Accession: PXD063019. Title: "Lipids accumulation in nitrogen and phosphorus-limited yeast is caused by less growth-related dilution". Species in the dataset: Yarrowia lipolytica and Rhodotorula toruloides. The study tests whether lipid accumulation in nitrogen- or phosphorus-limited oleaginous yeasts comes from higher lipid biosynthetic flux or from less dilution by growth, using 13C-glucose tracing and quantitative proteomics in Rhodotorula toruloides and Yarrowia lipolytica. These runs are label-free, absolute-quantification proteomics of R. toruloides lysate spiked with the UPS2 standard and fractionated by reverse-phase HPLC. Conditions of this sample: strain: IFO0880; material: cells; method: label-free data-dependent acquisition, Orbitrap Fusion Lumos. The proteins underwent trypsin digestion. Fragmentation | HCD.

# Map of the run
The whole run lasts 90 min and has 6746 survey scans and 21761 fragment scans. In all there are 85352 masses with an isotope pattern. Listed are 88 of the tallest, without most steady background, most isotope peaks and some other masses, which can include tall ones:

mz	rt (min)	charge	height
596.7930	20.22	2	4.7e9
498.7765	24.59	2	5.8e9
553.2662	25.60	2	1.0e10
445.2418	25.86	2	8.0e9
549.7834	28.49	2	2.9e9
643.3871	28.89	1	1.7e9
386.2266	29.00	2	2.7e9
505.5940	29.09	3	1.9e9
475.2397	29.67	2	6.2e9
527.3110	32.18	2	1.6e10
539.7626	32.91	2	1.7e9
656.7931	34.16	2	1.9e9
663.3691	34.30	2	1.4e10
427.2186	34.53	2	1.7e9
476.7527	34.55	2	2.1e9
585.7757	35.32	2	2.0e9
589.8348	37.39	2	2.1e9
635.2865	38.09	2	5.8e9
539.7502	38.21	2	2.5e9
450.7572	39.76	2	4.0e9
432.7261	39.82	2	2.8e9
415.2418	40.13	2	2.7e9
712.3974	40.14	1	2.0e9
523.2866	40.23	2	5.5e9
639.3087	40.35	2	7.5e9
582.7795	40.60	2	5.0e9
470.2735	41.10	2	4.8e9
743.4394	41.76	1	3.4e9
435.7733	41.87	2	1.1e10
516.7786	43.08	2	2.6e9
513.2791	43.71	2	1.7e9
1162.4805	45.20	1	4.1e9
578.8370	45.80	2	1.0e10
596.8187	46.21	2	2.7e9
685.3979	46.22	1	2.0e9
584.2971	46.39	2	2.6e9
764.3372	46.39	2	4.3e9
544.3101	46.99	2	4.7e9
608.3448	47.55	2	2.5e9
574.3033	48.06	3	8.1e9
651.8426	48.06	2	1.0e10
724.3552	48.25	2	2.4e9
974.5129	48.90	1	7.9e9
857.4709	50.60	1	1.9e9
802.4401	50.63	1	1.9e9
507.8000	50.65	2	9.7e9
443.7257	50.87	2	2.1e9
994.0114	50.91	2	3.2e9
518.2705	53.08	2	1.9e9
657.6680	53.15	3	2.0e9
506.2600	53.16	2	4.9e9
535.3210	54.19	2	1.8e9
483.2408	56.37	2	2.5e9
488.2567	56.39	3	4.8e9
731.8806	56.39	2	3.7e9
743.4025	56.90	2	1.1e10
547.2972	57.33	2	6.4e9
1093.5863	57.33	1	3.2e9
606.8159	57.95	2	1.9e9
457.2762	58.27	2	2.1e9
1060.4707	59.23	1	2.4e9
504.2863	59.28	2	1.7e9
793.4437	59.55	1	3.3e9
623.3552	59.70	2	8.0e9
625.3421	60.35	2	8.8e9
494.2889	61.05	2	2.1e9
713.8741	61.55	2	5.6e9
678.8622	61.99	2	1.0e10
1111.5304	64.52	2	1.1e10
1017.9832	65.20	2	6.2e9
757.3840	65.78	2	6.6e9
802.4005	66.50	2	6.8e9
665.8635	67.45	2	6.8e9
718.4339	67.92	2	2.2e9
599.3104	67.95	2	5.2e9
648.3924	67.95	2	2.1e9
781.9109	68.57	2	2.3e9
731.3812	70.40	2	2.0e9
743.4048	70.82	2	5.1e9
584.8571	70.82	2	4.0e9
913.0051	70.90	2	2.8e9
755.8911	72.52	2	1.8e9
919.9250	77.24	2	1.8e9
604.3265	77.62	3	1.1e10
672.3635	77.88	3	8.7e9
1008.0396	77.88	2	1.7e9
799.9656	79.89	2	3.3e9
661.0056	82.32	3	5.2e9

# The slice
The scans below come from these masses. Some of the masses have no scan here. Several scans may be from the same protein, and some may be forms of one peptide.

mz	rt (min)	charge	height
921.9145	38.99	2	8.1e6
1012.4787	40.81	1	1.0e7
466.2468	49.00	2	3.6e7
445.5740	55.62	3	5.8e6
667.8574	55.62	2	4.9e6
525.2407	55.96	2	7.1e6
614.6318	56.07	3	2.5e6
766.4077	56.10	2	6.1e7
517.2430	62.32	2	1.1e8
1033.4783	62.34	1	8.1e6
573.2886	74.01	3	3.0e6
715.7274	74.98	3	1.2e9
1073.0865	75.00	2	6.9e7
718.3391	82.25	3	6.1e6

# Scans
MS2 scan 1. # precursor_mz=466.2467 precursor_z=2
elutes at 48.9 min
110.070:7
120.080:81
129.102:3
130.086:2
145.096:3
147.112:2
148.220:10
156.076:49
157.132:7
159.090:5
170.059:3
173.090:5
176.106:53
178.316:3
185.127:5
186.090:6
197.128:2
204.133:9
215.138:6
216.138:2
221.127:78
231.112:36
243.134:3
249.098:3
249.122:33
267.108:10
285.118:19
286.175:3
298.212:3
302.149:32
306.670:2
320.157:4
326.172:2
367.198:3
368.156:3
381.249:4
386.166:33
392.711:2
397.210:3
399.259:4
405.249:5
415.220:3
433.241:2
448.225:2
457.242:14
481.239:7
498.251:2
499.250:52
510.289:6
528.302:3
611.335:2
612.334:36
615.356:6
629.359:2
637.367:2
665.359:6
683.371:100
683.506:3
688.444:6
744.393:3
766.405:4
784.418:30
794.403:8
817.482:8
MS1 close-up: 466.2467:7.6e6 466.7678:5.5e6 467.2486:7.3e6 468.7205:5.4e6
Best candidate: FTAILTEH (confidence 99%)
Protein: Threonine--tRNA ligase, cytoplasmic (AAT19DRAFT_15848, A0A2T0A512)
Fragment ions: 156.076: y1+; 285.118: y2+; 386.166: y3+; 499.250: y4+; 612.334: y5+; 306.670: y5++; 683.371: y6+; 784.418: y7+; 392.711: y7++; 249.122: b2+; 320.157: b3+; 433.241: b4+; 267.108: y2-H2O+; 368.156: y3-H2O+; 481.239: y4-H2O+; 665.359: y6-H2O+; 766.405: y7-H2O+; 231.112: b2-H2O+; 302.149: b3-H2O+; 629.359: b6-H2O+; 221.127: a2+; 405.249: a4+; 457.242: prec-H2O++; 145.096: internal-TA-CO; 157.132: internal-AI-CO; 173.090: internal-TA; 185.127: internal-AI; 197.128: internal-LT-H2O; 215.138: internal-LT; 286.175: internal-TAI; 298.212: internal-AIL; 399.259: internal-TAIL; 110.070: imm(H); 120.080: imm(F)

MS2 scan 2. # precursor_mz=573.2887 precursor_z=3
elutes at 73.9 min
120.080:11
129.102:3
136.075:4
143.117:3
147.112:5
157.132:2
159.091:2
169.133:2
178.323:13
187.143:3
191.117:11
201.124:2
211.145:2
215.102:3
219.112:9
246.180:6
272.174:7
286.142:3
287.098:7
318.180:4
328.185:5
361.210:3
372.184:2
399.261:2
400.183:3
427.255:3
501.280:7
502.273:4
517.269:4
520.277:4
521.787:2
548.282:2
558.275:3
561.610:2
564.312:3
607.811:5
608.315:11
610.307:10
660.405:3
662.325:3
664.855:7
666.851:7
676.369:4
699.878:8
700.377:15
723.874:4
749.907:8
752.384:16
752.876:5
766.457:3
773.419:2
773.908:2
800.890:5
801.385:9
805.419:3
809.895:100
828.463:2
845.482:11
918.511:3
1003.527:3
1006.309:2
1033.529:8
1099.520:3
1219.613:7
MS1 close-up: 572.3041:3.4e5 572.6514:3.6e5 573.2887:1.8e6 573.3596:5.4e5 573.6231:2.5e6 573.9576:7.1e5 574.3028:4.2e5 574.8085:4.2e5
Best candidate: VDGNLWDLERPFEK (confidence 99%)
Protein: Threonine--tRNA ligase, cytoplasmic (AAT19DRAFT_15848, A0A2T0A512)
Fragment ions: 147.112: y1+; 520.277: y4+; 676.369: y5+; 805.419: y6+; 918.511: y7+; 1033.529: y8+; 517.269: y8++; 1219.613: y9+; 610.307: y9++; 666.851: y10++; 723.874: y11++; 752.384: y12++; 809.895: y13++; 215.102: b2+; 129.102: y1-H2O+; 800.890: y13-H2O++; 801.385: y13-NH3++; 287.098: internal-DGN; 400.183: internal-DGNL; 120.080: imm(F); 159.091: imm(W)

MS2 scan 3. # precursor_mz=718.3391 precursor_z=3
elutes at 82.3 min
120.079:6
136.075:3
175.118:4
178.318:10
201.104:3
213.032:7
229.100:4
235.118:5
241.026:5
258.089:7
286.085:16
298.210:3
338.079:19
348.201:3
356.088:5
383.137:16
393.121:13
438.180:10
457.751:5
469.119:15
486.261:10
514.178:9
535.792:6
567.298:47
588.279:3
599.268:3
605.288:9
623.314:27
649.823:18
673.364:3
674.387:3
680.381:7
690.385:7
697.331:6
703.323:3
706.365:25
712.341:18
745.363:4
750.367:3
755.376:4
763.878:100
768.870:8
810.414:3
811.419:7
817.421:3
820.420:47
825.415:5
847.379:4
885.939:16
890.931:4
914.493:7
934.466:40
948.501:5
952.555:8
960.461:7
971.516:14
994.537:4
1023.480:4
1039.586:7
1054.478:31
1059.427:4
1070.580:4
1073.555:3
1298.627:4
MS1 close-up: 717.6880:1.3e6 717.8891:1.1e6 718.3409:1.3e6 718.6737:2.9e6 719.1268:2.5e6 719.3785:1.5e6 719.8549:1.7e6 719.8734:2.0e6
Best candidate: C(+125.05)GPMIDLC(+125.05)VGPHIPHTGR (confidence 99%)
Protein: Threonine--tRNA ligase, cytoplasmic (AAT19DRAFT_15848, A0A2T0A512)
Fragment ions: 175.118: y1+; 567.298: y5+; 680.381: y6+; 914.493: y8+; 457.751: y8++; 971.516: y9+; 486.261: y9++; 1070.580: y10+; 535.792: y10++; 1298.627: y11+; 649.823: y11++; 706.365: y12++; 763.878: y13++; 820.420: y14++; 885.939: y15++; 934.466: y16++; 623.314: y16+++; 286.085: b2+; 383.137: b3+; 514.178: b4+; 811.419: y14-H2O++; 258.089: a2+; 712.341: prec-H2O+++; 201.104: internal-PM-CO; 229.100: internal-PM; 235.118: internal-PH; 348.201: internal-PHI

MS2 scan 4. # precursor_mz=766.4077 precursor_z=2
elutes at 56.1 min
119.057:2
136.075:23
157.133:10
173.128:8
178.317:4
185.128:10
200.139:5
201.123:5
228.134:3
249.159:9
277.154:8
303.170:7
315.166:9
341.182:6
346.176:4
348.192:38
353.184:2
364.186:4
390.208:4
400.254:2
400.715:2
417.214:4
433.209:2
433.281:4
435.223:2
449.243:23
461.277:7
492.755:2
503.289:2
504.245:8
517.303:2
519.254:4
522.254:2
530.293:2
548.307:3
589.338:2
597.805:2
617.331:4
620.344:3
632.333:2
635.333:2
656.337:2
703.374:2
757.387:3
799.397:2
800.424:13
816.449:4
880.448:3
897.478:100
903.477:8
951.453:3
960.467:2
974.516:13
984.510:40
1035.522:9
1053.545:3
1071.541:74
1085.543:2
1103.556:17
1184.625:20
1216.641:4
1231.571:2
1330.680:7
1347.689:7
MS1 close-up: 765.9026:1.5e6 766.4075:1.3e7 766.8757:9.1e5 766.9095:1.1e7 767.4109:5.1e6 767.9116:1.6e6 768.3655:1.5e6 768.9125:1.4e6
Best candidate: AIYLSSPPAIEQSR (confidence 99%)
Protein: Proteophosphoglycan 5 (FGENESH: predicted gene_7.190, A0A0K3CDY4)
Fragment ions: 390.208: y3+; 519.254: y4+; 632.333: y5+; 703.374: y6+; 800.424: y7+; 400.715: y7++; 897.478: y8+; 449.243: y8++; 984.510: y9+; 492.755: y9++; 1071.541: y10+; 1184.625: y11+; 1347.689: y12+; 185.128: b2+; 348.192: b3+; 461.277: b4+; 548.307: b5+; 635.333: b6+; 880.448: y8-NH3+; 530.293: b5-H2O+; 617.331: b6-H2O+; 157.133: a2+; 433.281: a4+; 173.128: internal-LS-CO; 201.123: internal-LS; 249.159: internal-IY-CO; 277.154: internal-IY; 346.176: internal-YLS-H2O; 353.184: internal-SPPA; 364.186: internal-YLS; 136.075: imm(Y)

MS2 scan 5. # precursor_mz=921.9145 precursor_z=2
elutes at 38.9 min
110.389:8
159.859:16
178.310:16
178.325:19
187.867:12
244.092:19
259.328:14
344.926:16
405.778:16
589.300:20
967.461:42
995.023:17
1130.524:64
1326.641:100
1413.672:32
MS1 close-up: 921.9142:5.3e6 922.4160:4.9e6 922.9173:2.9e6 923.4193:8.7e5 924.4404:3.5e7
Best candidate: DQGESPVYTNYSNGGVR (confidence 90%)
Protein: Proteophosphoglycan 5 (FGENESH: predicted gene_7.190, A0A0K3CDY4)
Fragment ions: 589.300: y6+; 967.461: y9+; 1130.524: y10+; 1326.641: y12+; 1413.672: y13+; 244.092: b2+

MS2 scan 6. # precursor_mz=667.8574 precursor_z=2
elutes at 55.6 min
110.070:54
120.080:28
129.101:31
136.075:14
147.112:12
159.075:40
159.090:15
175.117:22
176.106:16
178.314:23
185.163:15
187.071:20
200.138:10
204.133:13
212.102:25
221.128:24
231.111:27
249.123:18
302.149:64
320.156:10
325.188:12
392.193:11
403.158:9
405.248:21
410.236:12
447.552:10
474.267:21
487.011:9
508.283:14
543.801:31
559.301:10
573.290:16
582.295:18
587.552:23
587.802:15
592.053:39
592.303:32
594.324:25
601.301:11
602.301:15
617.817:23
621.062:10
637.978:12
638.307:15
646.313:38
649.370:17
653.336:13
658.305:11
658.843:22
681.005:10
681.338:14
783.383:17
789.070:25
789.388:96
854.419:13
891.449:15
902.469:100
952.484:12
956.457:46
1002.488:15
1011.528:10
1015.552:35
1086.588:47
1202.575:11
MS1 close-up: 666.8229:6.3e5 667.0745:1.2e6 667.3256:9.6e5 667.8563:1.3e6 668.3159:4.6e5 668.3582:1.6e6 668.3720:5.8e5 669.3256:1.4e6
Compared with scan 1, this peptide measures about 403.22 Da heavier. The peaks in common include scan 1's b2+ and b3+. Shifted by that mass, divided by the ion's charge: scan 1's y1+ to 559.301 (y5+ here), y3+ to 789.388 (y7+ here), y4+ to 902.469 (y8+ here), y5+ to 1015.552 (y9+ here), y5++ to 508.283 (y9++ here).
Best candidate: FTAILTEHFAGK (confidence 99%)
Protein: Threonine--tRNA ligase, cytoplasmic (AAT19DRAFT_15848, A0A2T0A512)
Fragment ions: 147.112: y1+; 204.133: y2+; 559.301: y5+; 789.388: y7+; 902.469: y8+; 1015.552: y9+; 508.283: y9++; 1086.588: y10+; 543.801: y10++; 594.324: y11++; 249.123: b2+; 320.156: b3+; 129.101: y1-H2O+; 231.111: b2-H2O+; 302.149: b3-H2O+; 221.128: a2+; 658.843: prec-H2O++; 110.070: imm(H); 120.080: imm(F)

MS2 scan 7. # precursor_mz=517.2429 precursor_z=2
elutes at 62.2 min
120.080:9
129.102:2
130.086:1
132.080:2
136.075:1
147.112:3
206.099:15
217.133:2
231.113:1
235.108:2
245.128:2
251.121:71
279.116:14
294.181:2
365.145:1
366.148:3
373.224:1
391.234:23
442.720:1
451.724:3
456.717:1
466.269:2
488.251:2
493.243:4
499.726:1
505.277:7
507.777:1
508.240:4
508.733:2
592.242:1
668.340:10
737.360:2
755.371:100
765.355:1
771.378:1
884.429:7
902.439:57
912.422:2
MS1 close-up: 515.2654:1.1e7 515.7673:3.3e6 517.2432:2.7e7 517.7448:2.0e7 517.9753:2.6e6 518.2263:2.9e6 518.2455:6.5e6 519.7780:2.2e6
Best candidate: MFSYNPFK (confidence 99%)
Protein: Threonine--tRNA ligase, cytoplasmic (AAT19DRAFT_15848, A0A2T0A512)
Fragment ions: 147.112: y1+; 294.181: y2+; 391.234: y3+; 505.277: y4+; 668.340: y5+; 755.371: y6+; 902.439: y7+; 451.724: y7++; 279.116: b2+; 366.148: b3+; 129.102: y1-H2O+; 130.086: y1-NH3+; 373.224: y3-H2O+; 488.251: y4-NH3+; 737.360: y6-H2O+; 884.429: y7-H2O+; 442.720: y7-H2O++; 251.121: a2+; 508.240: prec-H2O++; 508.733: prec-NH3++; 217.133: internal-PF-CO; 235.108: internal-FS; 245.128: internal-PF; 365.145: internal-SYN; 120.080: imm(F); 136.075: imm(Y)

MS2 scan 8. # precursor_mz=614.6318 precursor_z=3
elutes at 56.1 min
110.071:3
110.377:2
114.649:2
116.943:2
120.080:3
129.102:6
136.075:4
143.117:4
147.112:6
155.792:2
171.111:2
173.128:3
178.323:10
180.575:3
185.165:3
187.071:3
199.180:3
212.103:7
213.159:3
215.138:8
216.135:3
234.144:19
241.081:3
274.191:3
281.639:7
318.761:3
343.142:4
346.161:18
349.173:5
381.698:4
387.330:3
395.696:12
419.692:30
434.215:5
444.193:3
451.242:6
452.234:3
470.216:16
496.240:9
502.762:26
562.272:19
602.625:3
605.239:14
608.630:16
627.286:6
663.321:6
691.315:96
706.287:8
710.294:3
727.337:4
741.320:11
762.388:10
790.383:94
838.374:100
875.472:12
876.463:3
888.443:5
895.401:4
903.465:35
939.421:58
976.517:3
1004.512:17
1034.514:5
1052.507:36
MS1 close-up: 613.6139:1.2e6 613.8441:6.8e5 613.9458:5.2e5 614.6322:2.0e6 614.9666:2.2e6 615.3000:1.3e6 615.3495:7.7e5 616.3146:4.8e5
Best candidate: RNYQEVITPNMFN(+0.98)SK (confidence 99%)
Protein: Threonine--tRNA ligase, cytoplasmic (AAT19DRAFT_15848, A0A2T0A512)
Fragment ions: 147.112: y1+; 234.144: y2+; 349.173: y3+; 496.240: y4+; 627.286: y5+; 741.320: y6+; 838.374: y7+; 419.692: y7++; 939.421: y8+; 470.216: y8++; 1052.507: y9+; 434.215: b3+; 562.272: b4+; 281.639: b4++; 691.315: b5+; 346.161: b5++; 790.383: b6+; 395.696: b6++; 903.465: b7+; 452.234: b7++; 1004.512: b8+; 502.762: b8++; 129.102: y1-H2O+; 216.135: y2-H2O+; 663.321: a5+; 762.388: a6+; 875.472: a7+; 976.517: a8+; 608.630: prec-H2O+++; 185.165: internal-VI-CO; 212.103: internal-PN; 213.159: internal-VI; 215.138: internal-IT; 343.142: internal-PNM; 444.193: internal-TPNM; 605.239: internal-PNMFN(+0.98); 120.080: imm(F); 136.075: imm(Y)

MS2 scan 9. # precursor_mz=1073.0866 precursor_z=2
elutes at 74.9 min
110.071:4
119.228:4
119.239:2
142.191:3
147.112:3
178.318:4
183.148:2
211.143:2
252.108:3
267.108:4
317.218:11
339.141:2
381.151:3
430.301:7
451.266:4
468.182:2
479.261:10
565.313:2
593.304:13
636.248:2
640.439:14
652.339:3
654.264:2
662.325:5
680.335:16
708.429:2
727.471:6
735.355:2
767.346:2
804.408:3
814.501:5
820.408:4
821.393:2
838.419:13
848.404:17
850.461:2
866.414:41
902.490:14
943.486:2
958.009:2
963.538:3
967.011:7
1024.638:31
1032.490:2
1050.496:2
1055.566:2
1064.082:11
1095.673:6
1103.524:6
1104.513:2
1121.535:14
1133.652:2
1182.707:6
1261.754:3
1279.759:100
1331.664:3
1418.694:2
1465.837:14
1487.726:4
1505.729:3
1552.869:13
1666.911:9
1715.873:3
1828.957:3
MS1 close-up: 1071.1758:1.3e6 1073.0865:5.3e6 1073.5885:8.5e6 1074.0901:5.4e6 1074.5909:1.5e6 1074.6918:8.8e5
Best candidate: LVEHNSWPSAPLSSPIIGLK (confidence 99%)
Protein: Saccharopine dehydrogenase [NAD(+), L-lysine-forming] (RHTO0S_08e01002g, A0A061B1M7)
Fragment ions: 147.112: y1+; 317.218: y3+; 430.301: y4+; 640.439: y6+; 727.471: y7+; 814.501: y8+; 1024.638: y10+; 1095.673: y11+; 1182.707: y12+; 1279.759: y13+; 1465.837: y14+; 1552.869: y15+; 1666.911: y16+; 902.490: y17++; 967.011: y18++; 479.261: b4+; 593.304: b5+; 680.335: b6+; 866.414: b7+; 1050.496: b9+; 1121.535: b10+; 1331.664: b12+; 1418.694: b13+; 1505.729: b14+; 1715.873: b16+; 1828.957: b17+; 943.486: b18++; 1261.754: y13-H2O+; 958.009: y18-H2O++; 662.325: b6-H2O+; 848.404: b7-H2O+; 1032.490: b9-H2O+; 1103.524: b10-H2O+; 1104.513: b10-NH3+; 1487.726: b14-H2O+; 451.266: a4+; 652.339: a6+; 838.419: a7+; 1064.082: prec-H2O++; 183.148: internal-PL-CO; 211.143: internal-PL; 252.108: internal-HN; 267.108: internal-EH; 339.141: internal-HNS; 381.151: internal-EHN; 468.182: internal-EHNS; 110.071: imm(H)

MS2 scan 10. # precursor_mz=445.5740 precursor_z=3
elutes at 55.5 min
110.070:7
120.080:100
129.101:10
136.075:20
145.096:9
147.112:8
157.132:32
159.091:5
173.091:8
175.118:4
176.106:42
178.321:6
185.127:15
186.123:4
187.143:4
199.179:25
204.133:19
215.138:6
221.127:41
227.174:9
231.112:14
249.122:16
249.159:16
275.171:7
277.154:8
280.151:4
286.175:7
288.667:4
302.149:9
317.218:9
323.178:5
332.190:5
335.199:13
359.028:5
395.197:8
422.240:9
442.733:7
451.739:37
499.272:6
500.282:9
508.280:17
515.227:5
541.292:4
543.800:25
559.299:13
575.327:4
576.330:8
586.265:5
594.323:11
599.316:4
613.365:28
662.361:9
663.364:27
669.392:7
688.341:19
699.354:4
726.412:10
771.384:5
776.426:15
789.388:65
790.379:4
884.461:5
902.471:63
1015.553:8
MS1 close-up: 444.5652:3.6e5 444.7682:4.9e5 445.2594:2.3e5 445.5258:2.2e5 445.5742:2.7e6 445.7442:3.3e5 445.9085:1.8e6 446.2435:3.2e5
Same neutral mass as scan 6, in a different charge state and at about the same time. Shared peaks include that scan's y2+, y5+, y7+, y8+, y9+, y9++, y10++ and y11++.
Best candidate: FTAILTEHFAGK (confidence 99%)
Protein: Threonine--tRNA ligase, cytoplasmic (AAT19DRAFT_15848, A0A2T0A512)
Fragment ions: 147.112: y1+; 204.133: y2+; 275.171: y3+; 422.240: y4+; 559.299: y5+; 280.151: y5++; 688.341: y6+; 789.388: y7+; 395.197: y7++; 902.471: y8+; 451.739: y8++; 1015.553: y9+; 508.280: y9++; 543.800: y10++; 594.323: y11++; 249.122: b2+; 776.426: b7+; 129.101: y1-H2O+; 186.123: y2-H2O+; 771.384: y7-H2O+; 884.461: y8-H2O+; 442.733: y8-H2O++; 499.272: y9-H2O++; 231.112: b2-H2O+; 302.149: b3-H2O+; 221.127: a2+; 145.096: internal-TA-CO; 157.132: internal-AI-CO; 173.091: internal-TA; 185.127: internal-AI; 187.143: internal-LT-CO; 199.179: internal-IL-CO; 215.138: internal-LT; 227.174: internal-IL; 286.175: internal-TAI; 515.227: internal-TEHF; 110.070: imm(H); 120.080: imm(F)

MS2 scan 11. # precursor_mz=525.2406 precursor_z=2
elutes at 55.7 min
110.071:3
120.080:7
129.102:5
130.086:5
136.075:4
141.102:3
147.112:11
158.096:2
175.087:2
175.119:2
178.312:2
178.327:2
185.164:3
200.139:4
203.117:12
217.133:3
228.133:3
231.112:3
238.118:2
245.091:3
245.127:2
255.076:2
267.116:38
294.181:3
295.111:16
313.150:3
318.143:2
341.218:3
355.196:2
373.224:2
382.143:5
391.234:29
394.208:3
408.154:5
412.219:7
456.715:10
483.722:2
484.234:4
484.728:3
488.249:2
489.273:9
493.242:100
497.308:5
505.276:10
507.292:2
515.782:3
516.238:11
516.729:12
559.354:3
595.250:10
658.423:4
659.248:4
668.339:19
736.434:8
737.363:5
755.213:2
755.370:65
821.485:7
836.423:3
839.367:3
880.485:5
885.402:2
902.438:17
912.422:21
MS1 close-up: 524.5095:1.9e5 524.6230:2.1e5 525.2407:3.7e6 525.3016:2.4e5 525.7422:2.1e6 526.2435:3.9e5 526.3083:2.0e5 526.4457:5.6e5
Compared with scan 7, the neutral mass is about 16.00 Da heavier. The peaks in common include that scan's y1+, y2+, y3+, y4+, y5+, y6+ and y7+. Shifted by that mass: that scan's b2+ to 295.111, b3+ to 382.143.
Best candidate: M(+15.99)FSYNPFK (confidence 99%)
Protein: Threonine--tRNA ligase, cytoplasmic (AAT19DRAFT_15848, A0A2T0A512)
Fragment ions: 147.112: y1+; 294.181: y2+; 391.234: y3+; 505.276: y4+; 668.339: y5+; 755.370: y6+; 902.438: y7+; 295.111: b2+; 382.143: b3+; 659.248: b5+; 129.102: y1-H2O+; 130.086: y1-NH3+; 373.224: y3-H2O+; 488.249: y4-NH3+; 737.363: y6-H2O+; 231.112: b2-CH4SO+; 318.143: b3-CH4SO+; 595.250: b5-CH4SO+; 839.367: b7-CH4SO+; 267.116: a2+; 493.242: prec-CH4SO++; 516.238: prec-H2O++; 516.729: prec-NH3++; 217.133: internal-PF-CO; 245.127: internal-PF; 120.080: imm(F); 136.075: imm(Y)

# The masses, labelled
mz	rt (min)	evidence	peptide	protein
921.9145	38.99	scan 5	DQGESPVYTNYSNGGVR	Proteophosphoglycan 5 (A0A0K3CDY4)
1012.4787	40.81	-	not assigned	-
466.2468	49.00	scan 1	FTAILTEH	Threonine--tRNA ligase, cytoplasmic (A0A2T0A512)
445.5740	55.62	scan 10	FTAILTEHFAGK	Threonine--tRNA ligase, cytoplasmic (A0A2T0A512)
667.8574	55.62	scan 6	FTAILTEHFAGK	Threonine--tRNA ligase, cytoplasmic (A0A2T0A512)
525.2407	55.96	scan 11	M(+15.99)FSYNPFK	Threonine--tRNA ligase, cytoplasmic (A0A2T0A512)
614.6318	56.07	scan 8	RNYQEVITPNMFN(+0.98)SK	Threonine--tRNA ligase, cytoplasmic (A0A2T0A512)
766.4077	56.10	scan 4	AIYLSSPPAIEQSR	Proteophosphoglycan 5 (A0A0K3CDY4)
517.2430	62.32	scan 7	MFSYNPFK	Threonine--tRNA ligase, cytoplasmic (A0A2T0A512)
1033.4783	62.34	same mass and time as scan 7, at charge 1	MFSYNPFK	Threonine--tRNA ligase, cytoplasmic (A0A2T0A512)
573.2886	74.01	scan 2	VDGNLWDLERPFEK	Threonine--tRNA ligase, cytoplasmic (A0A2T0A512)
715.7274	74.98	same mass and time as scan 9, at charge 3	LVEHNSWPSAPLSSPIIGLK	Saccharopine dehydrogenase [NAD(+), L-lysine-forming] (A0A061B1M7)
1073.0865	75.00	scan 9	LVEHNSWPSAPLSSPIIGLK	Saccharopine dehydrogenase [NAD(+), L-lysine-forming] (A0A061B1M7)
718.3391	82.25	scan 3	C(+125.05)GPMIDLC(+125.05)VGPHIPHTGR	Threonine--tRNA ligase, cytoplasmic (A0A2T0A512)

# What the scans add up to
- Scans 1, 2, 3, 6, 7, 8, 10 and 11: 6 peptides of Threonine--tRNA ligase, cytoplasmic (AAT19DRAFT_15848, A0A2T0A512). These scans cover residues 168-181, 276-283, 302-319, 415-429 and 655-666 of its 781 residues.
- Scans 4 and 5: 2 peptides of Proteophosphoglycan 5 (FGENESH: predicted gene_7.190, A0A0K3CDY4). These scans cover residues 47-63 and 384-397 of its 538 residues.